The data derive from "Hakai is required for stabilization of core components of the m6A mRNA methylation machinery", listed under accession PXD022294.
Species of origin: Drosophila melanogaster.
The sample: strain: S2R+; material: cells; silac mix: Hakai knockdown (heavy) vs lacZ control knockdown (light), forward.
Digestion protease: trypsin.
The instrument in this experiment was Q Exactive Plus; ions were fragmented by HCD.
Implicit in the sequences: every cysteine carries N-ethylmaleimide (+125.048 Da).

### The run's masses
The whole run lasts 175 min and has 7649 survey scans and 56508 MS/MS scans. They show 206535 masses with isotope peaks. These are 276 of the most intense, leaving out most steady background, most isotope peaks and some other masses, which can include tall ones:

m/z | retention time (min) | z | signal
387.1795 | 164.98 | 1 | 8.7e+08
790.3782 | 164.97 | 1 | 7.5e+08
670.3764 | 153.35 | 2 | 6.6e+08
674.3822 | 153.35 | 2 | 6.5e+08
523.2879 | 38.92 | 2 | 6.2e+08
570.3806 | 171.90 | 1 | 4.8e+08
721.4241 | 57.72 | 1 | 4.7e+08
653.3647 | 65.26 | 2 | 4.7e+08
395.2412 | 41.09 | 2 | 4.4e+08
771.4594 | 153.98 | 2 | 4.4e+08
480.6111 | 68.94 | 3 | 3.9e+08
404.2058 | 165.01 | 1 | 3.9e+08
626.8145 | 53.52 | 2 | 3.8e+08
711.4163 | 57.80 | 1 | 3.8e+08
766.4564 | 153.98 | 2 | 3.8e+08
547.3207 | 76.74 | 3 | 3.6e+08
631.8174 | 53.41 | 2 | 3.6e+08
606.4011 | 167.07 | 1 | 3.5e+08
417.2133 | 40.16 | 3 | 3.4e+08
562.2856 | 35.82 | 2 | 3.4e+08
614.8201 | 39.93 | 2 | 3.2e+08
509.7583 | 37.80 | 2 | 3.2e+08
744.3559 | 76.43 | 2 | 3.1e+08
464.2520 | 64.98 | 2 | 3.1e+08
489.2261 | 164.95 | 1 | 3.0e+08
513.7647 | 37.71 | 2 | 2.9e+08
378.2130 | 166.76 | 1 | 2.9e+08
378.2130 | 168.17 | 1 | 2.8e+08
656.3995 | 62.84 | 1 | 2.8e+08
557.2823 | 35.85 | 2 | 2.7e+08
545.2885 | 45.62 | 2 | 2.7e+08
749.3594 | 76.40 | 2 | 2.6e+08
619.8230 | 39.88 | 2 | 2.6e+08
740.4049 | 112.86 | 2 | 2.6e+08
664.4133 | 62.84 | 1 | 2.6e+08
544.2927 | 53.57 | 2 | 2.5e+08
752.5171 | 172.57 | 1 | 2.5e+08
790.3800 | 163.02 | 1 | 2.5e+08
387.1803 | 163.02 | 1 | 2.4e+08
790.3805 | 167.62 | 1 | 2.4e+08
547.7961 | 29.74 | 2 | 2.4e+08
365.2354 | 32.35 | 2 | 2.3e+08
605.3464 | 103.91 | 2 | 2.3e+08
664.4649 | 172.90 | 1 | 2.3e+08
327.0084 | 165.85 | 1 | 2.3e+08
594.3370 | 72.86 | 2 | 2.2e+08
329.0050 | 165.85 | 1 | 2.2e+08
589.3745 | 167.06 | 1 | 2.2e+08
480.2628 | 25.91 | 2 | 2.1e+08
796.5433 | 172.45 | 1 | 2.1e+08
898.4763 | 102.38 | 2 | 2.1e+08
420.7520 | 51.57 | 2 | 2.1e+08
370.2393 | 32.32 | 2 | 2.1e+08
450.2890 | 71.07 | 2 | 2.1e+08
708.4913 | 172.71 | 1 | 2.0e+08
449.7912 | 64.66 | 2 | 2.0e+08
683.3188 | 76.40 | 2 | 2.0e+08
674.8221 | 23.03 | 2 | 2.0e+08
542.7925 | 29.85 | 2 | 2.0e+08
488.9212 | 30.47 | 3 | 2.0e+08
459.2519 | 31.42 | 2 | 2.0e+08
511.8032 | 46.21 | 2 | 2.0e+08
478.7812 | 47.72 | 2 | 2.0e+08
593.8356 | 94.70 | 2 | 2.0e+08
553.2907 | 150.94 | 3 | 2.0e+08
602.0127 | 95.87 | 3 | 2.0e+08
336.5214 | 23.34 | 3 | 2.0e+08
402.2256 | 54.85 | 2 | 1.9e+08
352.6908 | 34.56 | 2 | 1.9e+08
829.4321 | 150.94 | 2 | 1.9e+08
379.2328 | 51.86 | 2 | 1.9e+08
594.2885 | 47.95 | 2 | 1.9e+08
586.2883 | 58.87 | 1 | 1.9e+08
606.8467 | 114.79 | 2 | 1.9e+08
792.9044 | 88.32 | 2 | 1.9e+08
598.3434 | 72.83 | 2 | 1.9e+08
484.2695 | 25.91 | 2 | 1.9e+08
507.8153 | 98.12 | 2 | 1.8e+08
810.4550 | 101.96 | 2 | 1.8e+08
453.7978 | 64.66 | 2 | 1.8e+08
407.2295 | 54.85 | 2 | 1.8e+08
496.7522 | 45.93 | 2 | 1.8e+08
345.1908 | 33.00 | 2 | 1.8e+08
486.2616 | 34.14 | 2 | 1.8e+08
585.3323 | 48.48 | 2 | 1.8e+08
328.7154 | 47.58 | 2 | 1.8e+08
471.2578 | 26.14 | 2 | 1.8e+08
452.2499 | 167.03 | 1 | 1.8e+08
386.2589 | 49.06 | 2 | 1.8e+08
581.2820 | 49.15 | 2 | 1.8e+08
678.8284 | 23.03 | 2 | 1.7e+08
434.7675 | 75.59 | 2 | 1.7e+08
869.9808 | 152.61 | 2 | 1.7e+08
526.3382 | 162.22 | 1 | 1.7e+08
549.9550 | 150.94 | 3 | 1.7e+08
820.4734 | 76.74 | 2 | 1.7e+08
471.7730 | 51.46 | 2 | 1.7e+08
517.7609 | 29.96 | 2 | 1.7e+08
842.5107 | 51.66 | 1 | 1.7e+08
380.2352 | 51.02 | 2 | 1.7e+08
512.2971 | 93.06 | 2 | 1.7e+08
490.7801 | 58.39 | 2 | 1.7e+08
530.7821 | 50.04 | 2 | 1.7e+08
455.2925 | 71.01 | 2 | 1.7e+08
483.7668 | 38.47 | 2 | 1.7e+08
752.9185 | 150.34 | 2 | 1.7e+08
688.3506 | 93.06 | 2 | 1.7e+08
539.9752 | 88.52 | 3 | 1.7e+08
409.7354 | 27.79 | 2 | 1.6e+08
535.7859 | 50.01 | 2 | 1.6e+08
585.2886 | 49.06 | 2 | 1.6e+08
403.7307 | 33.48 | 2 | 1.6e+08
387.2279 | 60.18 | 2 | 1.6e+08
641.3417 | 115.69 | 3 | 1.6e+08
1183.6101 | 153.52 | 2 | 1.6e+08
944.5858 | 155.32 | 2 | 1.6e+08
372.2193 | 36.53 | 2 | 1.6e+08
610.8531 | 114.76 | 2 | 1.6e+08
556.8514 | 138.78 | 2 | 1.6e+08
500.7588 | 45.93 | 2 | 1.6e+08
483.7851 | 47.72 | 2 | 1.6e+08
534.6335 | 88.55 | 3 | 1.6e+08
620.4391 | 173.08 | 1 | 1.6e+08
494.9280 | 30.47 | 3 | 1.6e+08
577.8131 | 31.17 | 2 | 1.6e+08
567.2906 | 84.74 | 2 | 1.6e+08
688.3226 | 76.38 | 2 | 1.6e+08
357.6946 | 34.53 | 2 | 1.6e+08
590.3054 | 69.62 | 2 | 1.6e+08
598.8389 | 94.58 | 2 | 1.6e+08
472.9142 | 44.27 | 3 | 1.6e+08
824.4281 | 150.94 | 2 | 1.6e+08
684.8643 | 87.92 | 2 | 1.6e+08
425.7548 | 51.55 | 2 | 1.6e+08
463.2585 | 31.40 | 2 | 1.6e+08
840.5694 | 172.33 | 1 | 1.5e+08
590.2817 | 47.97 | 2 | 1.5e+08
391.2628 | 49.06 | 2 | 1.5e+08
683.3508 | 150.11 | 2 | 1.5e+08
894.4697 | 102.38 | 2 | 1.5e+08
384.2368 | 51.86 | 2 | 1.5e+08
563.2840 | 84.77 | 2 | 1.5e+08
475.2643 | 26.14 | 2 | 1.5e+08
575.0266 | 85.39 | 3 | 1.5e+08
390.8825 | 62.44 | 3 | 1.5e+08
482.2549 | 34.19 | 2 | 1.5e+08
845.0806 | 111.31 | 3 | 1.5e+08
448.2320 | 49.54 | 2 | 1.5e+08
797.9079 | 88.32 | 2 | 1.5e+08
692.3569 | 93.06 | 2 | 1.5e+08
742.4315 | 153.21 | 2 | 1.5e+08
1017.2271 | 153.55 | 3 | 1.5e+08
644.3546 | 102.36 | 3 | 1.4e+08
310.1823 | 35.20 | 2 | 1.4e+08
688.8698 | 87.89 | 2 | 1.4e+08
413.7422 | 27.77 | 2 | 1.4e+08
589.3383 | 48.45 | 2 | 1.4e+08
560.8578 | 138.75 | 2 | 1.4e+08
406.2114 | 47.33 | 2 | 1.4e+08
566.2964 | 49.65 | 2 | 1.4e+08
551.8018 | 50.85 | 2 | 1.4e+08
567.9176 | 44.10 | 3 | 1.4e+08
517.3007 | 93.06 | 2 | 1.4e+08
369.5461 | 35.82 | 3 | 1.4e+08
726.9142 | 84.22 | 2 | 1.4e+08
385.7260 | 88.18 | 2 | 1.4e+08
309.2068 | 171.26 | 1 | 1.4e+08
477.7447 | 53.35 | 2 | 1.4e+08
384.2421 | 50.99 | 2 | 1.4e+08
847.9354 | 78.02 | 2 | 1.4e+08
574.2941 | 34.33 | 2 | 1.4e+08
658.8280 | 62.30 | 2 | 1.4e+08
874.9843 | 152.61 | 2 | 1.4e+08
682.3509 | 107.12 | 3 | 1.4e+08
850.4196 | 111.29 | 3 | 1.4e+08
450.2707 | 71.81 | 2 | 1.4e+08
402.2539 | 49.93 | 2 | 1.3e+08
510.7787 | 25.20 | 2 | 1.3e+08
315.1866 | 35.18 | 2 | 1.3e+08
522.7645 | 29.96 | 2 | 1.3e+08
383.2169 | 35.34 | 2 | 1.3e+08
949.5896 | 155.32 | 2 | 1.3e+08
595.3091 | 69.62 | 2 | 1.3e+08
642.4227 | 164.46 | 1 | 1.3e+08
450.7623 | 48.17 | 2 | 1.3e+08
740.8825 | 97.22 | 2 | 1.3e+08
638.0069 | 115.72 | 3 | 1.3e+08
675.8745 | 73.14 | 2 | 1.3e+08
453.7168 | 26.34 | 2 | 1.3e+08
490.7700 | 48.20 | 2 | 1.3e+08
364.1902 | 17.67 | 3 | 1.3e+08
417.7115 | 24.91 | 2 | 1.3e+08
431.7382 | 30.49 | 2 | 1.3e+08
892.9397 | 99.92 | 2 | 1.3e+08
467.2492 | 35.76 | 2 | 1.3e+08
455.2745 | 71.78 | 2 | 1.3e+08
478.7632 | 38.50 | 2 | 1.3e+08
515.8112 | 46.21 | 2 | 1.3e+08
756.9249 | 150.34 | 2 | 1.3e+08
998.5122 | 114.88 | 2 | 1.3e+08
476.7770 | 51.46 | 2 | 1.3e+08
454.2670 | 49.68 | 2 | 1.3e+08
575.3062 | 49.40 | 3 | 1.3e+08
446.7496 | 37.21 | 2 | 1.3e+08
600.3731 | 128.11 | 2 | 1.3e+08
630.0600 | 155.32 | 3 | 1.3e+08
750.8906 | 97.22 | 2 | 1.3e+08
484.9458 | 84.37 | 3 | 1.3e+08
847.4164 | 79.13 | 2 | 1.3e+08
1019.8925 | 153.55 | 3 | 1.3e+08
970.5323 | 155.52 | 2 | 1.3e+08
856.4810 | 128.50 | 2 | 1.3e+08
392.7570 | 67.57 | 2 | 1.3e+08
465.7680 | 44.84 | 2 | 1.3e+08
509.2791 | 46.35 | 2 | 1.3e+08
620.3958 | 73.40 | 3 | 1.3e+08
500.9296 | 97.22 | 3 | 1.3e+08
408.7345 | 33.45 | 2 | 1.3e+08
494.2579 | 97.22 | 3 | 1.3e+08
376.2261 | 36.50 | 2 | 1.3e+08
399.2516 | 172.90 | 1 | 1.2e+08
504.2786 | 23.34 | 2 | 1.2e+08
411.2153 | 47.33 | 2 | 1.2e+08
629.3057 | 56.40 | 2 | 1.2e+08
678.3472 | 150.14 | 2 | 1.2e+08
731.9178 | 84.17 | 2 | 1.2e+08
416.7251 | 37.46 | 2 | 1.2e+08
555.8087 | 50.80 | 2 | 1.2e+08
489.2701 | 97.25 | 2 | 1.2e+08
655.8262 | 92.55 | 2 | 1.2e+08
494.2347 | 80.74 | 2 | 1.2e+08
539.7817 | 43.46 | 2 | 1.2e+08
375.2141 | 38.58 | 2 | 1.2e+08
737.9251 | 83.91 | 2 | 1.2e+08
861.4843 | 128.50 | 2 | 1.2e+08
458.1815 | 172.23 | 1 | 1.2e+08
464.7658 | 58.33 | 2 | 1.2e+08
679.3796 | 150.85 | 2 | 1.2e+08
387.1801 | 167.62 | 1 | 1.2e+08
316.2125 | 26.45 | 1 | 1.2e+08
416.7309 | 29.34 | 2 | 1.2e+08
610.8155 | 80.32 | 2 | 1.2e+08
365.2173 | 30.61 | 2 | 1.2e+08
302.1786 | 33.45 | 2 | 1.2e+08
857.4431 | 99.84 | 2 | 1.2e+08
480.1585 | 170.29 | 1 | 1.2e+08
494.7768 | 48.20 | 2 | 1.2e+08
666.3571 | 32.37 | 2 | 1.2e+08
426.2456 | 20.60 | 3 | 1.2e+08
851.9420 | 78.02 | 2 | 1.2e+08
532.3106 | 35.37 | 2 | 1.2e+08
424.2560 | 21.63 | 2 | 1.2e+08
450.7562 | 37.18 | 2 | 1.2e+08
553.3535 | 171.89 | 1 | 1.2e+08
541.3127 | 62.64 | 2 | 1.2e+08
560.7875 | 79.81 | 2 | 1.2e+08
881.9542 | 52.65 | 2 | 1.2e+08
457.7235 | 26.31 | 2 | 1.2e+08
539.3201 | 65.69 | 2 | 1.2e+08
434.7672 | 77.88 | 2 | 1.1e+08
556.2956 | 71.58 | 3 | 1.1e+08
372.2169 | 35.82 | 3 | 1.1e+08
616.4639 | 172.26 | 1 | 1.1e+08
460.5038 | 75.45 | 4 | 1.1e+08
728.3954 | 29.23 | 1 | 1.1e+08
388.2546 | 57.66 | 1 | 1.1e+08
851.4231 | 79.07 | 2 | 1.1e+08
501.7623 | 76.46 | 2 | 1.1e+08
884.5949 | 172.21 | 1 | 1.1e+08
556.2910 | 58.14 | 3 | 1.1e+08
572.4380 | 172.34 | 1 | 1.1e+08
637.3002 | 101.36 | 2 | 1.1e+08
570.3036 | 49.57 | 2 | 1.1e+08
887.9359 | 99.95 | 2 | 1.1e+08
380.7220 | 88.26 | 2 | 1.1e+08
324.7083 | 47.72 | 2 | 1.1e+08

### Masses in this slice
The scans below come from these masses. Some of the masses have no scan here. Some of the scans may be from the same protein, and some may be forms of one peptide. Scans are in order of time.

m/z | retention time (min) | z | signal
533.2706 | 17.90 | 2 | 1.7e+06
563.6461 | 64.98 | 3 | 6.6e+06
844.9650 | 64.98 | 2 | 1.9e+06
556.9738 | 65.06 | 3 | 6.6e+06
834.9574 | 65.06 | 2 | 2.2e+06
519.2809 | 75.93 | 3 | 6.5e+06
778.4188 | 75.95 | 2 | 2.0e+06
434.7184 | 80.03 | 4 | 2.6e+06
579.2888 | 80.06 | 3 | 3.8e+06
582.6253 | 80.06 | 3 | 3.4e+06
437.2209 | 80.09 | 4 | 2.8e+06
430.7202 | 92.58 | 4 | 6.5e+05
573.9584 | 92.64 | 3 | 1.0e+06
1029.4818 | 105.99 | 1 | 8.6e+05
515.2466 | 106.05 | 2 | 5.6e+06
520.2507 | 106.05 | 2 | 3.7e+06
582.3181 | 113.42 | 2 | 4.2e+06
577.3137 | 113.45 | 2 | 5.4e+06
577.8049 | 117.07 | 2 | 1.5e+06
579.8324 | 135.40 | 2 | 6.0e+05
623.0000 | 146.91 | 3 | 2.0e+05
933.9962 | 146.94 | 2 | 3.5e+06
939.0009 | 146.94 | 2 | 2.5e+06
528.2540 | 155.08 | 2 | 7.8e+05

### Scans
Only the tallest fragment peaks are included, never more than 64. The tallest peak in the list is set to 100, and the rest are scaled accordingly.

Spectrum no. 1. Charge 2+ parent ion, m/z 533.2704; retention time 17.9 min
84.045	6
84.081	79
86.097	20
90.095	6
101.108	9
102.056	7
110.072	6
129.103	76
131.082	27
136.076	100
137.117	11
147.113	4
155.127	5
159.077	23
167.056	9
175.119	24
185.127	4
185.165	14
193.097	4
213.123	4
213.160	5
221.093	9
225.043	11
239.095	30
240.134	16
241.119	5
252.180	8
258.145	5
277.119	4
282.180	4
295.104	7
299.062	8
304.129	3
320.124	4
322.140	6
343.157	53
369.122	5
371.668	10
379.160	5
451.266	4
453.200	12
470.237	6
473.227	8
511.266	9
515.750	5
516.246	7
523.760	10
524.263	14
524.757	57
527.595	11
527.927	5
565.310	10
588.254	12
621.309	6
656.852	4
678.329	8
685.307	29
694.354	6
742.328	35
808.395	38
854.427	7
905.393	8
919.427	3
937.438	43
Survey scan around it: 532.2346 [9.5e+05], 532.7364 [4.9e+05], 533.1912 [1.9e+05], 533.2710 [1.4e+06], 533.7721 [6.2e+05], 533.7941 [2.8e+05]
Fragment ions: 175.119 is y1 | 451.266 is y3 | 565.310 is y4 | 694.354 is y5 | 808.395 is y6 | 937.438 is y7 | 258.145 is b2 | 919.427 is y7-H2O | 240.134 is b2-H2O | 241.119 is b2-NH3 | 101.108 is a1 | 524.263 is p-H2O++ | 524.757 is p-NH3++ | 84.045 is imm. E-H2O | 84.081 is imm. K-NH3 | 86.097 is imm. L/I | 102.056 is imm. E | 136.076 is imm. Y
Rank 1: KENENYLR
Certainty: 99%
Next best: none close
Source protein: Phosphatidylinositol-3-phosphatase SAC1 (Sac1, Q9W0I6)

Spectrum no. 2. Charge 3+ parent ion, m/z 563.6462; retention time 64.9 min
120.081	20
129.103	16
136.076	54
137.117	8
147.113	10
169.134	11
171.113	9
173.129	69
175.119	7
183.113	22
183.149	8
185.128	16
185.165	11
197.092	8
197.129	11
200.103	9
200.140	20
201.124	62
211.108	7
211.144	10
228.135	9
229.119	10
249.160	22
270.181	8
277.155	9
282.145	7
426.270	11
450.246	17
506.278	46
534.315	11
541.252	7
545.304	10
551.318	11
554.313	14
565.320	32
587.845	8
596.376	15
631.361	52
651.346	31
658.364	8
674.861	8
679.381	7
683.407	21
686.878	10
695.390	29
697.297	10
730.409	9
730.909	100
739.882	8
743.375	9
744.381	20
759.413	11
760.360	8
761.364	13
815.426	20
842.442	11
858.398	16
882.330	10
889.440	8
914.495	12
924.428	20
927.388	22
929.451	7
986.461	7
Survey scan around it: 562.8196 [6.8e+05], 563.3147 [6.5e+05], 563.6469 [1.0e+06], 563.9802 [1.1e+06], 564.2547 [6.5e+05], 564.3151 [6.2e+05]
Fragment ions: 185.128 is y1 | 426.270 is y3 | 270.181 is y4++ | 596.376 is y5 | 683.407 is y6 | 587.845 is y10++ | 631.361 is y11++ | 695.390 is y12++ | 730.909 is y13++ | 229.119 is b2 | 686.878 is y12-NH3++ | 211.108 is b2-H2O | 282.145 is b3-H2O | 889.440 is b8-H2O | 201.124 is a2
Rank 1: EVAQSR(+10.01)PEVSGLLQR(+10.01)
Certainty: 99%
Next best: none close
Source protein: Phosphatidylinositol-3-phosphatase SAC1 (Sac1, Q9W0I6)

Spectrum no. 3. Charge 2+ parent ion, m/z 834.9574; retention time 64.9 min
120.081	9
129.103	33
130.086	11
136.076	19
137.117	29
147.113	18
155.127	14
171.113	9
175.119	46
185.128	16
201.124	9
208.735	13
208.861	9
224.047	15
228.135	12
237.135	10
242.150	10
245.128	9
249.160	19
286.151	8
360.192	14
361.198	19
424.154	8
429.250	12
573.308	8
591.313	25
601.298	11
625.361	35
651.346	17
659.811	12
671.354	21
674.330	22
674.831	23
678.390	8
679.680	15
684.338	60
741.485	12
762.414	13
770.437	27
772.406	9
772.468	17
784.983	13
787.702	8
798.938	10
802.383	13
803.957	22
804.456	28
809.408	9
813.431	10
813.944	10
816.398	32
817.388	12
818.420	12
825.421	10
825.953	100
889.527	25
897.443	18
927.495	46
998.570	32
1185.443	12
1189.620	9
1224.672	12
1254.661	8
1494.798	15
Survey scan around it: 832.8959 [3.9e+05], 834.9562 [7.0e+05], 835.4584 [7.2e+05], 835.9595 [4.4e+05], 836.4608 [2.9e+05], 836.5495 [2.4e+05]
Fragment ions: 175.119 is y1 | 772.468 is y7 | 998.570 is y9 | 770.437 is y14++ | 671.354 is b6 | 897.443 is b8 | 1494.798 is b14 | 286.151 is y2-NH3 | 1224.672 is y11-NH3 | 201.124 is a2 | 825.953 is p-H2O++
Rank 1: EVAQSRPEVSGLLQR
Certainty: 90%
Next best: none close
Source protein: Phosphatidylinositol-3-phosphatase SAC1 (Sac1, Q9W0I6)

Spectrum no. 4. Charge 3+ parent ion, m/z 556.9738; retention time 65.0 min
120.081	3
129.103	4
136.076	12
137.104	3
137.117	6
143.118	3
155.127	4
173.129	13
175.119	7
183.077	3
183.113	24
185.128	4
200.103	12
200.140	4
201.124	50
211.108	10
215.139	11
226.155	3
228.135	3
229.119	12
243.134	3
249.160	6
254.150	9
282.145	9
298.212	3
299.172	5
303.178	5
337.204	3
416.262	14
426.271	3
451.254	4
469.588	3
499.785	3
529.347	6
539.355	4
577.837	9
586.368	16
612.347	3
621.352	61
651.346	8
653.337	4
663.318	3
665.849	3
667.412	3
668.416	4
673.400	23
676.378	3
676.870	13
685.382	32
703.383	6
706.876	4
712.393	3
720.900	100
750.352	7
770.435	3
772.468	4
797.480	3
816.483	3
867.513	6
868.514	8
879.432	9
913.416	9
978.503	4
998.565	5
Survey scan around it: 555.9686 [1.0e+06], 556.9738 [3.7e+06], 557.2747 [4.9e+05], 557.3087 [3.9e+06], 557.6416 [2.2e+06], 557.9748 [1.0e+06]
The same neutral mass as scan 3, in a different charge state and at about the same time. The peaks in common include that scan's y1, y7, y9 and y14++.
Fragment ions: 175.119 is y1 | 303.178 is y2 | 416.262 is y3 | 529.347 is y4 | 586.368 is y5 | 673.400 is y6 | 337.204 is y6++ | 772.468 is y7 | 451.254 is y8++ | 998.565 is y9 | 499.785 is y9++ | 577.837 is y10++ | 621.352 is y11++ | 685.382 is y12++ | 720.900 is y13++ | 770.435 is y14++ | 229.119 is b2 | 612.347 is y11-H2O++ | 676.378 is y12-H2O++ | 676.870 is y12-NH3++ | 712.393 is y13-NH3++ | 211.108 is b2-H2O | 282.145 is b3-H2O | 653.337 is b6-H2O | 879.432 is b8-H2O | 978.503 is b9-H2O | 201.124 is a2 | 200.103 is AQ internal | 299.172 is VAQ internal
Rank 1: EVAQSRPEVSGLLQR
Certainty: 99%
Next best: none close
Source protein: Phosphatidylinositol-3-phosphatase SAC1 (Sac1, Q9W0I6)

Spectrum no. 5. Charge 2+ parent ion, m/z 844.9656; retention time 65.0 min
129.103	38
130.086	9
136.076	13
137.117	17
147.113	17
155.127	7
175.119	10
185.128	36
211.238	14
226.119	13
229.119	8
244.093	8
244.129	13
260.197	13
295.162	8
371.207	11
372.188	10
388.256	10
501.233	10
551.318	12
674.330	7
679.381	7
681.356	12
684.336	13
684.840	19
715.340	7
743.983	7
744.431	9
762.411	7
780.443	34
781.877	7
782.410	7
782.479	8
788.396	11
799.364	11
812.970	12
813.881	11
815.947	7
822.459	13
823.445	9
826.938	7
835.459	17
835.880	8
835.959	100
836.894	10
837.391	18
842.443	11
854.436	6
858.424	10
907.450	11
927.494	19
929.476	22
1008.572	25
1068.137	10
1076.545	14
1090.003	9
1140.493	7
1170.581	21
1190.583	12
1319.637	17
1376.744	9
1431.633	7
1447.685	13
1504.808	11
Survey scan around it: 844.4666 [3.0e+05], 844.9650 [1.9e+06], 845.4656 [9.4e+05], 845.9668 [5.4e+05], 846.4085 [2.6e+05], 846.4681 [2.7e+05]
Fragment ions: 185.128 is y1 | 782.479 is y7 | 1008.572 is y9 | 780.443 is y14++ | 229.119 is b2 | 681.356 is b6 | 907.450 is b8 | 1376.744 is b13 | 1504.808 is b14 | 835.959 is p-H2O++ | 226.119 is VSG-H2O internal | 244.129 is VSG internal
Rank 1: EVAQSR(+10.01)PEVSGLLQR(+10.01)
Certainty: 65%
Next best: none close
Source protein: Phosphatidylinositol-3-phosphatase SAC1 (Sac1, Q9W0I6), if the peptide is right

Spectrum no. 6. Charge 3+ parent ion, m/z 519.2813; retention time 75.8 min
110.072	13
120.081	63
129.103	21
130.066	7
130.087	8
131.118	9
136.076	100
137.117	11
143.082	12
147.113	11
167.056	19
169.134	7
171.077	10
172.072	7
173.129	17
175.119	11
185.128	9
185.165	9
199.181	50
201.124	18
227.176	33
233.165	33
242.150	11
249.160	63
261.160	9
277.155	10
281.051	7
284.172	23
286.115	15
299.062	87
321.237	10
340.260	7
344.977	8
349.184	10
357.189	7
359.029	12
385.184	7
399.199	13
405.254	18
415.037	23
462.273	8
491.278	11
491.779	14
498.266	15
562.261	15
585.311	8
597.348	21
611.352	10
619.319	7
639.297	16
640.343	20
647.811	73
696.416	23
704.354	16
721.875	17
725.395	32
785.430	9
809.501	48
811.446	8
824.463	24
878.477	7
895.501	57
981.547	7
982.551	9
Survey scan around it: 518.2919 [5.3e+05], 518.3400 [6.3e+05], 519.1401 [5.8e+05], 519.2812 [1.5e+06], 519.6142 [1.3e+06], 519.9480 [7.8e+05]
Fragment ions: 147.113 is y1 | 284.172 is y2 | 399.199 is y3 | 498.266 is y4 | 611.352 is y5 | 725.395 is y6 | 824.463 is y7 | 895.501 is y8 | 640.343 is y12++ | 721.875 is y13++ | 277.155 is b2 | 562.261 is b5 | 129.103 is y1-H2O | 130.087 is y1-NH3 | 878.477 is y8-NH3 | 249.160 is a2 | 286.115 is GNN internal | 385.184 is GNNV internal | 110.072 is imm. H | 136.076 is imm. Y
Rank 1: LYGNNVAVNLVDHK
Certainty: 99%
Next best: none close
Source protein: Phosphatidylinositol-3-phosphatase SAC1 (Sac1, Q9W0I6)

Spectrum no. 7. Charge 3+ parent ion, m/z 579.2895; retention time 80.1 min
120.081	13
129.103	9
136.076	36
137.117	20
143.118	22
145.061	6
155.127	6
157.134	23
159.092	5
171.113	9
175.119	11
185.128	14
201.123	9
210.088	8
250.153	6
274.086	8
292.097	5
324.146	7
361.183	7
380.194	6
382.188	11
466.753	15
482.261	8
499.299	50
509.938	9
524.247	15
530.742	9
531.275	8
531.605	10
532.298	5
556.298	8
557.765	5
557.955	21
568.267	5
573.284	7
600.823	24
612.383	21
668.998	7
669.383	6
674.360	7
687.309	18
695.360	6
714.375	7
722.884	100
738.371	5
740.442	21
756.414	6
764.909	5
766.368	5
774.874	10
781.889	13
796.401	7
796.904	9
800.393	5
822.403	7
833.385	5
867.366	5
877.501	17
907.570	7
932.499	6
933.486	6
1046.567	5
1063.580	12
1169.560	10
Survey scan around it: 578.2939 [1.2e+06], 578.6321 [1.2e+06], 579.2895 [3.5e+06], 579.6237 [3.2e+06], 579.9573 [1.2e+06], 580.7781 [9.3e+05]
Fragment ions: 175.119 is y1 | 499.299 is y4 | 250.153 is y4++ | 612.383 is y5 | 740.442 is y6 | 877.501 is y7 | 1063.580 is y8 | 532.298 is y8++ | 600.823 is y9++ | 674.360 is y10++ | 722.884 is y11++ | 482.261 is y11+++ | 796.401 is y12++ | 145.061 is b2 | 292.097 is b3 | 714.375 is y11-NH3++ | 274.086 is b3-H2O | 557.955 is p-CH4SO+++ | 573.284 is p-H2O+++ | 324.146 is HW internal | 382.188 is PFH internal | 568.267 is PFHW internal | 833.385 is PFHWHQ internal | 120.081 is imm. F | 159.092 is imm. W | 796.904 is y12++ isotope
Rank 1: GSM(+15.99)PFHWHQLPNLR
Certainty: 99%
Next best: none close
Source protein: Phosphatidylinositol-3-phosphatase SAC1 (Sac1, Q9W0I6)

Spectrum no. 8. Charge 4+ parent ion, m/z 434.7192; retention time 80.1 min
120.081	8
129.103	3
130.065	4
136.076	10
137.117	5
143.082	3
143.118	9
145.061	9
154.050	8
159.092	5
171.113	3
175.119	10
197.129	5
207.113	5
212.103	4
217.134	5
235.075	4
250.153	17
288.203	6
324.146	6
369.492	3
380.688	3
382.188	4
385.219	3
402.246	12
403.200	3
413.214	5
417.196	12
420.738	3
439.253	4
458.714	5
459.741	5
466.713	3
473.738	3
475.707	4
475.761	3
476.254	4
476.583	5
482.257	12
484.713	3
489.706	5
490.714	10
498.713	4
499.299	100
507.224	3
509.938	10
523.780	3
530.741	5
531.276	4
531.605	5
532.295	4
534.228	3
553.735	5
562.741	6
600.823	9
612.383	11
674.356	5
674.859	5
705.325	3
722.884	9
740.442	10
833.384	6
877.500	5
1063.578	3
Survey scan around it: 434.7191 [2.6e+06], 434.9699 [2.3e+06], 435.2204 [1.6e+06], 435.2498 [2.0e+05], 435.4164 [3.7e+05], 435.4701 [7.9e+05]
Same neutral mass as scan 7, in a different charge state and at about the same time. The peaks in common include scan 7's y6, y7, y8, y8++, y9++, y10++, y11++ and y11+++.
Fragment ions: 175.119 is y1 | 288.203 is y2 | 402.246 is y3 | 499.299 is y4 | 250.153 is y4++ | 612.383 is y5 | 740.442 is y6 | 877.500 is y7 | 439.253 is y7++ | 1063.578 is y8 | 532.295 is y8++ | 600.823 is y9++ | 674.356 is y10++ | 722.884 is y11++ | 482.257 is y11+++ | 145.061 is b2 | 498.713 is b8++ | 562.741 is b9++ | 385.219 is y3-NH3 | 523.780 is y8-NH3++ | 489.706 is b8-H2O++ | 553.735 is b9-H2O++ | 212.103 is PN internal | 235.075 is SM(+15.99) internal | 324.146 is HW internal | 382.188 is PFH internal | 705.325 is PFHWH internal | 833.384 is PFHWHQ internal | 120.081 is imm. F | 159.092 is imm. W | 674.859 is y10++ isotope
Rank 1: GSM(+15.99)PFHWHQLPNLR
Certainty: 99%
Next best: none close
Source protein: Phosphatidylinositol-3-phosphatase SAC1 (Sac1, Q9W0I6)

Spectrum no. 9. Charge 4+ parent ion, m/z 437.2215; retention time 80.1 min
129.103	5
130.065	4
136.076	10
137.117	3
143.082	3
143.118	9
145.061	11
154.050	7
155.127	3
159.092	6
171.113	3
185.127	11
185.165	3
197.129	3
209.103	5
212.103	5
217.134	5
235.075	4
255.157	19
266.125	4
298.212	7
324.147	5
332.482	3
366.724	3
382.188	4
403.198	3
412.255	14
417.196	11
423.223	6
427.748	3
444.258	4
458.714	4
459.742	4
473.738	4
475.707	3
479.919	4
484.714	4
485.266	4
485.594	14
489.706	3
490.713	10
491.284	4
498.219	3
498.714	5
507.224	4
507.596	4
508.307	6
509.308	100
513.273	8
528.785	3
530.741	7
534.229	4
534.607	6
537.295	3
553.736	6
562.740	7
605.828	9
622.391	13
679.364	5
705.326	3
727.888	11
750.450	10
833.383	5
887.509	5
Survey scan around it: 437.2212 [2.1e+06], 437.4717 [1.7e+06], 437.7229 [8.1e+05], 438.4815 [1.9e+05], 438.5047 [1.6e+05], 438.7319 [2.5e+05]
Compared with scan 8, this peptide measures about 10.01 Da heavier. The peaks in common include that scan's b2, b8++ and b9++. Moved by the same mass, divided by the ion's charge: scan 8's y1 to 185.127, y2 to 298.212, y3 to 412.255, y4 to 509.308, y4++ to 255.157.
Fragment ions: 185.127 is y1 | 298.212 is y2 | 412.255 is y3 | 509.308 is y4 | 255.157 is y4++ | 622.391 is y5 | 750.450 is y6 | 887.509 is y7 | 444.258 is y7++ | 537.295 is y8++ | 605.828 is y9++ | 679.364 is y10++ | 727.888 is y11++ | 485.594 is y11+++ | 534.607 is y12+++ | 145.061 is b2 | 498.714 is b8++ | 562.740 is b9++ | 528.785 is y8-NH3++ | 489.706 is b8-H2O++ | 553.736 is b9-H2O++ | 212.103 is PN internal | 235.075 is SM(+15.99) internal | 266.125 is HQ internal | 324.147 is HW internal | 382.188 is PFH internal | 705.326 is PFHWH internal | 833.383 is PFHWHQ internal | 159.092 is imm. W
Rank 1: GSM(+15.99)PFHWHQLPNLR(+10.01)
Certainty: 99%
Next best: none close
Source protein: Phosphatidylinositol-3-phosphatase SAC1 (Sac1, Q9W0I6)

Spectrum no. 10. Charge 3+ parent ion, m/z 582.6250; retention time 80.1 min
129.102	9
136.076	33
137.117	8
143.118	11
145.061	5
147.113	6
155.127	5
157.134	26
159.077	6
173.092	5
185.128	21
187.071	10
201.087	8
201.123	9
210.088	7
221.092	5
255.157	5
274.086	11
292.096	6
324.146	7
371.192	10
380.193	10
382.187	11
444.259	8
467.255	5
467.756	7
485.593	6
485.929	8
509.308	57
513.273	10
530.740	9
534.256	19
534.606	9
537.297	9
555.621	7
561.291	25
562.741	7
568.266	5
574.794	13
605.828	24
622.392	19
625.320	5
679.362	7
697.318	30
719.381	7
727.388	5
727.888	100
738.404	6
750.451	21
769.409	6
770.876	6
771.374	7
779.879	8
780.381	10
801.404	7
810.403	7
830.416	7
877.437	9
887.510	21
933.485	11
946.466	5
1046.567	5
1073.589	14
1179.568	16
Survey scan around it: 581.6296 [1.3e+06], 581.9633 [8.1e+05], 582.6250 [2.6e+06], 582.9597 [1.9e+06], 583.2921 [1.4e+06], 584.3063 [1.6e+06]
The same neutral mass as scan 9, at another charge and at about the same time. Shared peaks include that scan's y7, y7++, y8++, y9++, y10++, y11++, y11+++ and y12+++.
Fragment ions: 185.128 is y1 | 509.308 is y4 | 255.157 is y4++ | 622.392 is y5 | 750.451 is y6 | 887.510 is y7 | 444.259 is y7++ | 1073.589 is y8 | 537.297 is y8++ | 605.828 is y9++ | 679.362 is y10++ | 727.888 is y11++ | 485.593 is y11+++ | 801.404 is y12++ | 534.606 is y12+++ | 145.061 is b2 | 292.096 is b3 | 562.741 is b9++ | 719.381 is y11-NH3++ | 769.409 is y12-CH4SO++ | 274.086 is b3-H2O | 561.291 is p-CH4SO+++ | 324.146 is HW internal | 382.187 is PFH internal | 568.266 is PFHW internal | 485.929 is y11+++ isotope
Rank 1: GSM(+15.99)PFHWHQLPNLR(+10.01)
Certainty: 99%
Next best: none close
Source protein: Phosphatidylinositol-3-phosphatase SAC1 (Sac1, Q9W0I6)

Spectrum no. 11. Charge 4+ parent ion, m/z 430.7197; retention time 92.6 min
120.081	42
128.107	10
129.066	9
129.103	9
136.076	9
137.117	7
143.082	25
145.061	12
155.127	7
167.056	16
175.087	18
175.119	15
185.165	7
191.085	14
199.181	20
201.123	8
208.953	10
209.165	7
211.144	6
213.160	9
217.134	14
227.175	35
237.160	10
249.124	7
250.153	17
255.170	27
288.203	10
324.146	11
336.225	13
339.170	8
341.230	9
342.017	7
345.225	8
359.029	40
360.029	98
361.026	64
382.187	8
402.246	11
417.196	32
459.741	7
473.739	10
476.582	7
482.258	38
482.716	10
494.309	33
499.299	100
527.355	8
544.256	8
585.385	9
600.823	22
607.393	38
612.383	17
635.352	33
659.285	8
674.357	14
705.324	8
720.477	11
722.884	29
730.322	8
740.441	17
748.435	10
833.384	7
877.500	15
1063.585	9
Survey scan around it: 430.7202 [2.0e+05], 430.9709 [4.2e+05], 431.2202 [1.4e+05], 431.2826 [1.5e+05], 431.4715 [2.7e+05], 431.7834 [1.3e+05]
Against scan 7, the neutral mass is about 16.00 Da lighter. The peaks in common include scan 7's y5, y6, y7, y8, y9++, y10++, y11++ and y11+++.
Fragment ions: 175.119 is y1 | 288.203 is y2 | 402.246 is y3 | 499.299 is y4 | 250.153 is y4++ | 612.383 is y5 | 740.441 is y6 | 877.500 is y7 | 1063.585 is y8 | 600.823 is y9++ | 674.357 is y10++ | 722.884 is y11++ | 482.258 is y11+++ | 145.061 is b2 | 382.187 is PFH internal | 705.324 is PFHWH internal | 833.384 is PFHWHQ internal | 120.081 is imm. F
Rank 1: GSMPFHWHQLPNLR
Certainty: 99%
Next best: none close
Source protein: Phosphatidylinositol-3-phosphatase SAC1 (Sac1, Q9W0I6)

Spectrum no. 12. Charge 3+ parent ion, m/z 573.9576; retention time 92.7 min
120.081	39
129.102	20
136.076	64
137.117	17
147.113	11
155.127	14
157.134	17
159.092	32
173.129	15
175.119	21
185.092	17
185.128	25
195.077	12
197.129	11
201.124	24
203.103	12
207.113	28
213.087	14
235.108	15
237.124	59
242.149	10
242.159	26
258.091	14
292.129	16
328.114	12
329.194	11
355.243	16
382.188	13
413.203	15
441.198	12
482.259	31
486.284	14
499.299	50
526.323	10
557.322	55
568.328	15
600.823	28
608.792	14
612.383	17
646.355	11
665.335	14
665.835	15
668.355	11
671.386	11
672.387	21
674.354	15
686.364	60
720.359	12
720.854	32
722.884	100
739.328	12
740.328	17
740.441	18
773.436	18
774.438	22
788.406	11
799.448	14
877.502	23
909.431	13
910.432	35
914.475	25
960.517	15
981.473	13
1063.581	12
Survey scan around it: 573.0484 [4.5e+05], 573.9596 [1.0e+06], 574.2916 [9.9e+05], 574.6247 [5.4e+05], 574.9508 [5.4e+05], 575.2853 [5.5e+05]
Same neutral mass as scan 11, in a different charge state and at about the same time. Shared peaks include scan 11's y5, y6, y7, y8, y9++, y10++, y11++ and y11+++.
Fragment ions: 175.119 is y1 | 499.299 is y4 | 612.383 is y5 | 740.441 is y6 | 877.502 is y7 | 1063.581 is y8 | 600.823 is y9++ | 674.354 is y10++ | 722.884 is y11++ | 482.259 is y11+++ | 788.406 is y12++ | 258.091 is b3-H2O | 382.188 is PFH internal | 120.081 is imm. F | 159.092 is imm. W
Rank 1: GSMPFHWHQLPNLR
Certainty: 99%
Next best: none close
Source protein: Phosphatidylinositol-3-phosphatase SAC1 (Sac1, Q9W0I6)

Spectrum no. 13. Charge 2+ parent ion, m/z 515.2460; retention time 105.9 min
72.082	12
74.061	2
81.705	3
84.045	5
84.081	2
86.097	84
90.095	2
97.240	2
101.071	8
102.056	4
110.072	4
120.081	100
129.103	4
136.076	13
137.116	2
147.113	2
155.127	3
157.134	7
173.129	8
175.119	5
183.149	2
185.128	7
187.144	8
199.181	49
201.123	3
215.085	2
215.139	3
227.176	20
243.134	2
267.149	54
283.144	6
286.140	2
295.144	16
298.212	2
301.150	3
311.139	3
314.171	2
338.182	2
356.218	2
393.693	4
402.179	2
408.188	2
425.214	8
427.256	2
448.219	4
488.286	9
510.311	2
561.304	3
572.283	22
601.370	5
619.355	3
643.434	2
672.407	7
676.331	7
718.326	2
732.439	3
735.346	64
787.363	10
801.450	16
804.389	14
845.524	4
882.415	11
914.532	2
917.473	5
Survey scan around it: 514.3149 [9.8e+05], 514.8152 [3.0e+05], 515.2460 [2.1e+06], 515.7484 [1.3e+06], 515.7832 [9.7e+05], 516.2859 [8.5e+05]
Fragment ions: 175.119 is y1 | 338.182 is y2 | 425.214 is y3 | 572.283 is y4 | 735.346 is y5 | 882.415 is y6 | 295.144 is b2 | 408.188 is y3-NH3 | 718.326 is y5-NH3 | 267.149 is a2 | 283.144 is FY-CO internal | 311.139 is FY internal | 120.081 is imm. F | 136.076 is imm. Y
Rank 1: FFYFSYR
Certainty: 99%
Next best: none close
Source protein: Phosphatidylinositol-3-phosphatase SAC1 (Sac1, Q9W0I6)

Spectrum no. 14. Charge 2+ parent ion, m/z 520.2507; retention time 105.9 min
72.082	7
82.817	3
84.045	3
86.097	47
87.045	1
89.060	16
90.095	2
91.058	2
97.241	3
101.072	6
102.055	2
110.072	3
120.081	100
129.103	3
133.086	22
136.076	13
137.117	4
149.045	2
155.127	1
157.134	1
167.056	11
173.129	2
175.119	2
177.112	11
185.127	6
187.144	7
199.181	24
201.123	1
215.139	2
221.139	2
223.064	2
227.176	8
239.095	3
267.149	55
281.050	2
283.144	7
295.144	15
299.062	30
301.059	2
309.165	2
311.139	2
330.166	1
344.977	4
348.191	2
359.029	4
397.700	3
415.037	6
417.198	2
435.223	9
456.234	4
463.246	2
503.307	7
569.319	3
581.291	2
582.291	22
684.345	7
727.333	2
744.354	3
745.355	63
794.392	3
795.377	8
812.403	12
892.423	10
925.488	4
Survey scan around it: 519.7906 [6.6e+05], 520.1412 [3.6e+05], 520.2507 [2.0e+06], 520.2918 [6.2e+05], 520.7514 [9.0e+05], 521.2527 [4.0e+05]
Compared with scan 13, this peptide measures about 10.01 Da heavier. The peaks in common include that scan's b2. Shifted by that mass: scan 13's y1 to 185.127, y2 to 348.191, y3 to 435.223, y4 to 582.291, y5 to 745.355.
Fragment ions: 185.127 is y1 | 348.191 is y2 | 435.223 is y3 | 582.291 is y4 | 745.355 is y5 | 892.423 is y6 | 295.144 is b2 | 267.149 is a2 | 283.144 is FY-CO internal | 311.139 is FY internal | 120.081 is imm. F | 136.076 is imm. Y
Rank 1: FFYFSYR(+10.01)
Certainty: 99%
Next best: none close
Source protein: Phosphatidylinositol-3-phosphatase SAC1 (Sac1, Q9W0I6)

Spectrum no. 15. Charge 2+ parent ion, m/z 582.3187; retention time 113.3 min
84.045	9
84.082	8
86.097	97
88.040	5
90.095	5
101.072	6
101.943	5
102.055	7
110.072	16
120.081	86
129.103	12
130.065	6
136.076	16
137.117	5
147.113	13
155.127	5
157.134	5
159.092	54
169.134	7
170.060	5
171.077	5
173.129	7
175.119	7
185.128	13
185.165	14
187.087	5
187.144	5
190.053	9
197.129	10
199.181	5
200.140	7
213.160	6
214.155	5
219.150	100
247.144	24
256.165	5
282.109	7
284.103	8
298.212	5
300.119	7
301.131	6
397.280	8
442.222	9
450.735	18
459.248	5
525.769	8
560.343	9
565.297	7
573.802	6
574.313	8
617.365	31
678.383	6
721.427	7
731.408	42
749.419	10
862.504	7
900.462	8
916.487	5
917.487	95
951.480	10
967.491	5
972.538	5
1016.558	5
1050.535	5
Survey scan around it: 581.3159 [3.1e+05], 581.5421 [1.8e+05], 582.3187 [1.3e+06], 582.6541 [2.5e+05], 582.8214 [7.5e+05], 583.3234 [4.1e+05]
Fragment ions: 185.128 is y1 | 298.212 is y2 | 397.280 is y3 | 560.343 is y4 | 617.365 is y5 | 731.408 is y6 | 917.487 is y7 | 459.248 is y7++ | 1016.558 is y8 | 247.144 is b2 | 900.462 is y7-NH3 | 450.735 is y7-NH3++ | 219.150 is a2 | 573.802 is p-NH3++ | 185.165 is VL-CO internal | 213.160 is VL internal | 301.131 is WN internal | 86.097 is imm. L/I | 120.081 is imm. F | 136.076 is imm. Y | 159.092 is imm. W
Rank 1: FVWNGYVLR(+10.01)
Certainty: 99%
Next best: none close
Source protein: Phosphatidylinositol-3-phosphatase SAC1 (Sac1, Q9W0I6)

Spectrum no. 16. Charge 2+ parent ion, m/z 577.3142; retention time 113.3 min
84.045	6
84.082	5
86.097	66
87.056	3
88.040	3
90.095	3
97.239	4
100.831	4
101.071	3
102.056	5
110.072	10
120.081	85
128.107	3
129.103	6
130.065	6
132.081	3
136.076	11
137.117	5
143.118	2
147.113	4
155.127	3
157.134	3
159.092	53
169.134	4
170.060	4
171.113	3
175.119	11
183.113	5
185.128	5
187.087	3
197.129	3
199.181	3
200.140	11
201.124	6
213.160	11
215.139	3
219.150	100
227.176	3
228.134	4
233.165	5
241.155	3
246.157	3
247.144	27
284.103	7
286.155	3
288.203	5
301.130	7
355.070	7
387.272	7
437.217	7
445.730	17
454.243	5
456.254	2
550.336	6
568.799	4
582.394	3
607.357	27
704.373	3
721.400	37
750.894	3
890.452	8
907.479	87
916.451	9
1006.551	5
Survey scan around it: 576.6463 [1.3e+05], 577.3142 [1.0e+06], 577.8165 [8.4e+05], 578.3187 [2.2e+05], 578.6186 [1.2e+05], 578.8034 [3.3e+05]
Compared with scan 15, the neutral mass is about 10.01 Da lighter. The peaks in common include that scan's b2. Shifted by that mass: that scan's y1 to 175.119, y2 to 288.203, y3 to 387.272, y4 to 550.336, y5 to 607.357.
Fragment ions: 175.119 is y1 | 288.203 is y2 | 387.272 is y3 | 550.336 is y4 | 607.357 is y5 | 721.400 is y6 | 907.479 is y7 | 454.243 is y7++ | 1006.551 is y8 | 247.144 is b2 | 704.373 is y6-NH3 | 890.452 is y7-NH3 | 445.730 is y7-NH3++ | 219.150 is a2 | 568.799 is p-NH3++ | 213.160 is VL internal | 286.155 is VW internal | 301.130 is WN internal | 86.097 is imm. L/I | 87.056 is imm. N | 120.081 is imm. F | 136.076 is imm. Y | 159.092 is imm. W
Rank 1: FVWNGYVLR
Certainty: 99%
Next best: none close
Source protein: Phosphatidylinositol-3-phosphatase SAC1 (Sac1, Q9W0I6)

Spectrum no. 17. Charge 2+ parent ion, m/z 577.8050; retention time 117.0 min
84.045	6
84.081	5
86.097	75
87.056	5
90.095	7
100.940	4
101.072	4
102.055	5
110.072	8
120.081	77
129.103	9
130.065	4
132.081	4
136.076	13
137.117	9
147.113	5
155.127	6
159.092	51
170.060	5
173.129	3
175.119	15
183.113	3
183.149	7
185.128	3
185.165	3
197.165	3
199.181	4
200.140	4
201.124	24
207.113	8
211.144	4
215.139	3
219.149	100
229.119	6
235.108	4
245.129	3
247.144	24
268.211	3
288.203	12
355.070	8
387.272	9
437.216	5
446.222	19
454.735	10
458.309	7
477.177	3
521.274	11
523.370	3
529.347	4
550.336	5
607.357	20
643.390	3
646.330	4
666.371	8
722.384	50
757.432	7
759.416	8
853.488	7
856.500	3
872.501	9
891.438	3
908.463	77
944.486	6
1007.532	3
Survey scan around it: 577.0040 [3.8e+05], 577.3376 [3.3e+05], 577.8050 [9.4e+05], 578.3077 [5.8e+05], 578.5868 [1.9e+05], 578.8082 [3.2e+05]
Against scan 16, the neutral mass is about 0.98 Da heavier. Shared peaks include scan 16's b2, y1, y2, y3, y4 and y5. Shifted by that mass, divided by the ion's charge: that scan's y6 to 722.384, y7 to 908.463, y7++ to 454.735, y8 to 1007.532.
Fragment ions: 175.119 is y1 | 288.203 is y2 | 387.272 is y3 | 550.336 is y4 | 607.357 is y5 | 722.384 is y6 | 908.463 is y7 | 454.735 is y7++ | 1007.532 is y8 | 247.144 is b2 | 891.438 is y7-NH3 | 446.222 is y7-NH3++ | 219.149 is a2 | 86.097 is imm. L/I | 120.081 is imm. F | 136.076 is imm. Y | 159.092 is imm. W
Rank 1: FVWN(+0.98)GYVLR
Certainty: 99%
Next best: none close
Source protein: Phosphatidylinositol-3-phosphatase SAC1 (Sac1, Q9W0I6)

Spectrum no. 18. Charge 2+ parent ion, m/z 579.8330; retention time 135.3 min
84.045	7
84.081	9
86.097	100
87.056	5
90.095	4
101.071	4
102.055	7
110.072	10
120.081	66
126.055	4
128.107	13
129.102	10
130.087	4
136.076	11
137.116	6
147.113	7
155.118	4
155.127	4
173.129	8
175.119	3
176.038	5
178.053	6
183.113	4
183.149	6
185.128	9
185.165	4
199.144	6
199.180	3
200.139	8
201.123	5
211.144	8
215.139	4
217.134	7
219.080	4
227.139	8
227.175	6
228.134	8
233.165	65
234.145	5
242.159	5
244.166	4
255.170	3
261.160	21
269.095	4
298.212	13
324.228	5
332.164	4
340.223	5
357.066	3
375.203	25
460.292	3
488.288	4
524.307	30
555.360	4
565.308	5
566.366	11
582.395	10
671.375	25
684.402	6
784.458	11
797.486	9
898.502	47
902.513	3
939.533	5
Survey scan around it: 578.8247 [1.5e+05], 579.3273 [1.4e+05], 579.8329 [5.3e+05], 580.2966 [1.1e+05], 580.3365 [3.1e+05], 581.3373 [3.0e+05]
Fragment ions: 185.128 is y1 | 298.212 is y2 | 524.307 is y4 | 671.375 is y5 | 784.458 is y6 | 898.502 is y7 | 261.160 is b2 | 375.203 is b3 | 488.288 is b4 | 233.165 is a2 | 460.292 is a4 | 200.139 is IN-CO internal | 228.134 is IN internal | 84.045 is imm. E-H2O | 86.097 is imm. L/I | 87.056 is imm. N | 102.055 is imm. E | 120.081 is imm. F
Rank 1: FINLFPEIR(+10.01)
Certainty: 99%
Next best: none close
Source protein: AP-2 complex subunit alpha (AP-2alpha, P91926)

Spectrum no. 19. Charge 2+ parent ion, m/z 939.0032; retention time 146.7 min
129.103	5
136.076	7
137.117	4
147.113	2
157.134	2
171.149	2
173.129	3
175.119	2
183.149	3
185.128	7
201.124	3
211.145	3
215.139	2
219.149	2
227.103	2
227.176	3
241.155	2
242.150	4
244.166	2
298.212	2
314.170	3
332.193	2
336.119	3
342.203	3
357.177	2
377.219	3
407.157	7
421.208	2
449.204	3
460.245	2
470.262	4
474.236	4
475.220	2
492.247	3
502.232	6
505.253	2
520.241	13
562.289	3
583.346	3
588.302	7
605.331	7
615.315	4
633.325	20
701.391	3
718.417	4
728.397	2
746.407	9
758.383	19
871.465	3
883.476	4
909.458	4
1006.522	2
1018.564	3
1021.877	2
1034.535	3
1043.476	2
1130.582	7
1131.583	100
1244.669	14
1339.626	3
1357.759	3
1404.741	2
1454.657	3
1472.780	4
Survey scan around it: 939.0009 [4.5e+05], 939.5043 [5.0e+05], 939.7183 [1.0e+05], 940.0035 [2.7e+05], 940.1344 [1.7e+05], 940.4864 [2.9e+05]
Fragment ions: 758.383 is y6 | 871.465 is y7 | 1034.535 is y8 | 1131.583 is y9 | 1244.669 is y10 | 1357.759 is y11 | 1472.780 is y12 | 185.128 is b2 | 242.150 is b3 | 520.241 is b5 | 633.325 is b6 | 746.407 is b7 | 1006.522 is b9 | 502.232 is b5-H2O | 615.315 is b6-H2O | 728.397 is b7-H2O | 157.134 is a2 | 492.247 is a5 | 605.331 is a6 | 718.417 is a7 | 183.149 is IP-CO internal | 211.145 is IP internal | 227.176 is II internal | 336.119 is GYD internal | 342.203 is DII internal | 407.157 is AGYD internal | 449.204 is GYDI internal | 136.076 is imm. Y
Rank 1: LAGYDIIPYIPNSFQR(+10.01)
Certainty: 90%
Next best: none close
Source protein: Phosphatidylinositol-3-phosphatase SAC1 (Sac1, Q9W0I6)

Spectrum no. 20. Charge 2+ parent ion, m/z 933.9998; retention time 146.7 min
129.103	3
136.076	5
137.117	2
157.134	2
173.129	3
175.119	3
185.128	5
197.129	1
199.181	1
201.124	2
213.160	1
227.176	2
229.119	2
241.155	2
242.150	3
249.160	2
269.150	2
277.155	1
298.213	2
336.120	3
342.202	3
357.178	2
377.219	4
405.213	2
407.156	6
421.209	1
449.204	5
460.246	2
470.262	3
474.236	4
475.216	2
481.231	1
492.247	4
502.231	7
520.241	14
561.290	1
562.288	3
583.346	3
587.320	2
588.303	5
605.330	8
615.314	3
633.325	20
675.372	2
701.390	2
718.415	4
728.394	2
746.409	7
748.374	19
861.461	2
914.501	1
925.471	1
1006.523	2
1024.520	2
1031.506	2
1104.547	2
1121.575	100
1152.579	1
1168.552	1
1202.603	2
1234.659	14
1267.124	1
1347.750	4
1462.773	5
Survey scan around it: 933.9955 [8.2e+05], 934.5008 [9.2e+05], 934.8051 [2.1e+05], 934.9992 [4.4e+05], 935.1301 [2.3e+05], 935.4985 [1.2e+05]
Compared with scan 19, the neutral mass is about 10.01 Da lighter. Recurring here: that scan's b2, b3, b5, b6, b7 and b9. Moved by the same mass: scan 19's y6 to 748.374, y7 to 861.461, y8 to 1024.520, y9 to 1121.575, y10 to 1234.659.
Fragment ions: 175.119 is y1 | 748.374 is y6 | 861.461 is y7 | 1024.520 is y8 | 1121.575 is y9 | 561.290 is y9++ | 1234.659 is y10 | 1347.750 is y11 | 1462.773 is y12 | 185.128 is b2 | 242.150 is b3 | 405.213 is b4 | 520.241 is b5 | 633.325 is b6 | 746.409 is b7 | 1006.523 is b9 | 1104.547 is y9-NH3 | 502.231 is b5-H2O | 615.314 is b6-H2O | 728.394 is b7-H2O | 157.134 is a2 | 377.219 is a4 | 492.247 is a5 | 605.330 is a6 | 718.415 is a7 | 925.471 is p-NH3++ | 199.181 is II-CO internal | 201.124 is DI-CO internal | 227.176 is II internal | 229.119 is DI internal | 249.160 is YI-CO internal | 277.155 is YI internal | 336.120 is GYD internal | 342.202 is DII internal | 407.156 is AGYD internal | 449.204 is GYDI internal | 136.076 is imm. Y
Rank 1: LAGYDIIPYIPNSFQR
Certainty: 90%
Next best: none close
Source protein: Phosphatidylinositol-3-phosphatase SAC1 (Sac1, Q9W0I6)

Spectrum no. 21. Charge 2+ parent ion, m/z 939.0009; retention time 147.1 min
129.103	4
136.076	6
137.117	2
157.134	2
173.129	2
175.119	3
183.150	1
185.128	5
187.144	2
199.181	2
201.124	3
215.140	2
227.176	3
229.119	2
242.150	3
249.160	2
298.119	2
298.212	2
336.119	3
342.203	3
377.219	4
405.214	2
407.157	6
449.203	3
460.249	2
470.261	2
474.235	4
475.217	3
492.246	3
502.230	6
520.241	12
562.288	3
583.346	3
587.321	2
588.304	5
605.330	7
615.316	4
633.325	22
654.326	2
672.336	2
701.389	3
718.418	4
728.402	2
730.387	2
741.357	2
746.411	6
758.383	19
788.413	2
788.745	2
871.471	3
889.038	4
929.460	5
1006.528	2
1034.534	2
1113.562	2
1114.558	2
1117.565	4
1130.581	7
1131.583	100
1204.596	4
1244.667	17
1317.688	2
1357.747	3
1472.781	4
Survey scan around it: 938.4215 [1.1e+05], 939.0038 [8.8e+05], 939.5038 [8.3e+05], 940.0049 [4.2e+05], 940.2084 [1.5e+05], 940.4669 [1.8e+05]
Same precursor as scan 19 and at about the same time. Recurring here: scan 19's b9, y6, y7, y8, y9, y10, y11 and y12.
Fragment ions: 758.383 is y6 | 871.471 is y7 | 1034.534 is y8 | 1131.583 is y9 | 1244.667 is y10 | 1357.747 is y11 | 1472.781 is y12 | 185.128 is b2 | 242.150 is b3 | 405.214 is b4 | 520.241 is b5 | 633.325 is b6 | 746.411 is b7 | 1006.528 is b9 | 741.357 is y6-NH3 | 1113.562 is y9-H2O | 1114.558 is y9-NH3 | 502.230 is b5-H2O | 615.316 is b6-H2O | 728.402 is b7-H2O | 157.134 is a2 | 377.219 is a4 | 492.246 is a5 | 605.330 is a6 | 718.418 is a7 | 199.181 is II-CO internal | 201.124 is DI-CO internal | 227.176 is II internal | 229.119 is DI internal | 336.119 is GYD internal | 342.203 is DII internal | 407.157 is AGYD internal | 449.203 is GYDI internal | 672.336 is PYIPNS internal | 136.076 is imm. Y
Rank 1: LAGYDIIPYIPNSFQR(+10.01)
Certainty: 99%
Next best: none close
Source protein: Phosphatidylinositol-3-phosphatase SAC1 (Sac1, Q9W0I6)

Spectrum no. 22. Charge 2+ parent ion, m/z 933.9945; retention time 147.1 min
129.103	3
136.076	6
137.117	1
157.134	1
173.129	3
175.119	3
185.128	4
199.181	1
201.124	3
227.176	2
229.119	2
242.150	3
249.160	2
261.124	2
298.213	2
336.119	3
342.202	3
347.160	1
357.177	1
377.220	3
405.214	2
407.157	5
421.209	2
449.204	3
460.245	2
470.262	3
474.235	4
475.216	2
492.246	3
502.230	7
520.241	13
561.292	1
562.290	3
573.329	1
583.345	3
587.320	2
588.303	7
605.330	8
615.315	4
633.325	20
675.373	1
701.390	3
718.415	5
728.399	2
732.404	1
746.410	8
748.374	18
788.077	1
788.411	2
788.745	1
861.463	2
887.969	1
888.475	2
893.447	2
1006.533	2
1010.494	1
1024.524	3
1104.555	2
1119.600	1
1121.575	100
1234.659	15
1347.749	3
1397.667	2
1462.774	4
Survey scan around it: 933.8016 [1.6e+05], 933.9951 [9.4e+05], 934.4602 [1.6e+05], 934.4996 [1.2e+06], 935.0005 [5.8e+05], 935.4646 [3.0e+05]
Same precursor as scan 20 and at about the same time. The peaks in common include that scan's y6, y7, y8, y9, y9++, y10, y11 and y12.
Fragment ions: 175.119 is y1 | 748.374 is y6 | 861.463 is y7 | 1024.524 is y8 | 1121.575 is y9 | 561.292 is y9++ | 1234.659 is y10 | 1347.749 is y11 | 1462.774 is y12 | 185.128 is b2 | 242.150 is b3 | 405.214 is b4 | 520.241 is b5 | 633.325 is b6 | 746.410 is b7 | 1006.533 is b9 | 1119.600 is b10 | 1104.555 is y9-NH3 | 502.230 is b5-H2O | 615.315 is b6-H2O | 728.399 is b7-H2O | 157.134 is a2 | 377.220 is a4 | 492.246 is a5 | 605.330 is a6 | 718.415 is a7 | 199.181 is II-CO internal | 201.124 is DI-CO internal | 227.176 is II internal | 229.119 is DI internal | 261.124 is PY internal | 336.119 is GYD internal | 342.202 is DII internal | 407.157 is AGYD internal | 449.204 is GYDI internal | 136.076 is imm. Y
Rank 1: LAGYDIIPYIPNSFQR
Certainty: 99%
Next best: none close
Source protein: Phosphatidylinositol-3-phosphatase SAC1 (Sac1, Q9W0I6)

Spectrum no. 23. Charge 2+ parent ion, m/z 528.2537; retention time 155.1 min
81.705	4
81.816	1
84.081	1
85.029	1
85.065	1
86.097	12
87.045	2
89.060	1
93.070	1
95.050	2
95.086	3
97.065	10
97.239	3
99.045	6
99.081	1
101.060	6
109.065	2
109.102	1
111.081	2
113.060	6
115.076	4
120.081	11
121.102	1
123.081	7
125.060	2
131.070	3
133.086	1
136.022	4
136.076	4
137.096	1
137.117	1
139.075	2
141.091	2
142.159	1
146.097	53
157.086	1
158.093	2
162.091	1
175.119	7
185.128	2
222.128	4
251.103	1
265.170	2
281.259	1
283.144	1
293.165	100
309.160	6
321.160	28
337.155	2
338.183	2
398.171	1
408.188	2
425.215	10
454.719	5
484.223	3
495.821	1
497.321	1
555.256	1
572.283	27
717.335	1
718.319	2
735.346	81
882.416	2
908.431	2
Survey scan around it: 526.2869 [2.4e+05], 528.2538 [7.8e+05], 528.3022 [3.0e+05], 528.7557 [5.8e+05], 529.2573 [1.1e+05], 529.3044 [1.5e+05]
Against scan 13, the neutral mass is about 26.02 Da heavier. Shared peaks include that scan's y1, y2, y3, y4, y5 and y6. Moved by the same mass: scan 13's b2 to 321.160.
Fragment ions: 175.119 is y1 | 338.183 is y2 | 425.215 is y3 | 572.283 is y4 | 735.346 is y5 | 882.416 is y6 | 321.160 is b2 | 484.223 is b3 | 718.319 is b5 | 158.093 is y1-NH3 | 408.188 is y3-NH3 | 555.256 is y4-NH3 | 717.335 is y5-H2O | 146.097 is a1 | 293.165 is a2 | 251.103 is SY internal | 398.171 is YFS internal | 120.081 is imm. F | 136.076 is imm. Y
Rank 1: (+26.02)-FFYFSYR
Certainty: 60%
Next best: none close
Source protein: Phosphatidylinositol-3-phosphatase SAC1 (Sac1, Q9W0I6), if the peptide is right

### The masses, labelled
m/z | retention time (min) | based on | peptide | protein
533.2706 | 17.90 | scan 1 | KENENYLR | Sac1
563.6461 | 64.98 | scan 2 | EVAQSR(+10.01)PEVSGLLQR(+10.01) | Sac1
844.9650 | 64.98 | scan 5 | EVAQSR(+10.01)PEVSGLLQR(+10.01) (uncertain) | Sac1, if the peptide is right
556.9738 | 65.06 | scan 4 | EVAQSRPEVSGLLQR | Sac1
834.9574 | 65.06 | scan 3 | EVAQSRPEVSGLLQR | Sac1
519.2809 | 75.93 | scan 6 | LYGNNVAVNLVDHK | Sac1
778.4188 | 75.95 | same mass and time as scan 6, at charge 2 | LYGNNVAVNLVDHK | Sac1
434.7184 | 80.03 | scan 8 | GSM(+15.99)PFHWHQLPNLR | Sac1
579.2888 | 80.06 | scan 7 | GSM(+15.99)PFHWHQLPNLR | Sac1
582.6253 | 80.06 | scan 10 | GSM(+15.99)PFHWHQLPNLR(+10.01) | Sac1
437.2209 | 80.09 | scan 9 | GSM(+15.99)PFHWHQLPNLR(+10.01) | Sac1
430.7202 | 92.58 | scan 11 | GSMPFHWHQLPNLR | Sac1
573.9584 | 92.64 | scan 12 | GSMPFHWHQLPNLR | Sac1
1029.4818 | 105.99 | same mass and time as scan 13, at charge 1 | FFYFSYR | Sac1
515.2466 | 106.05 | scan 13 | FFYFSYR | Sac1
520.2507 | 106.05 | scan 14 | FFYFSYR(+10.01) | Sac1
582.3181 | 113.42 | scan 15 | FVWNGYVLR(+10.01) | Sac1
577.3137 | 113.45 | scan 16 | FVWNGYVLR | Sac1
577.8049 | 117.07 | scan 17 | FVWN(+0.98)GYVLR | Sac1
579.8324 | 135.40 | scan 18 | FINLFPEIR(+10.01) | AP-2alpha
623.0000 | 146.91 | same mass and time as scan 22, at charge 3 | LAGYDIIPYIPNSFQR | Sac1
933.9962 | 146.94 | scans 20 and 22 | LAGYDIIPYIPNSFQR | Sac1
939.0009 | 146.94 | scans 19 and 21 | LAGYDIIPYIPNSFQR(+10.01) | Sac1
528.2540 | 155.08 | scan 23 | (+26.02)-FFYFSYR (uncertain) | Sac1, if the peptide is right

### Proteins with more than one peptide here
- Scans 1, 2, 3, 4, 6, 7, 8, 9, 10, 11, 12, 13, 14, 15, 16, 17, 19, 20, 21 and 22: 7 peptides of Phosphatidylinositol-3-phosphatase SAC1 (Sac1, Q9W0I6). These scans cover residues 96-119, 129-135, 147-161, 166-174, 257-270 and 297-310 of its 592 residues. Scans 5 and 23 may belong here too.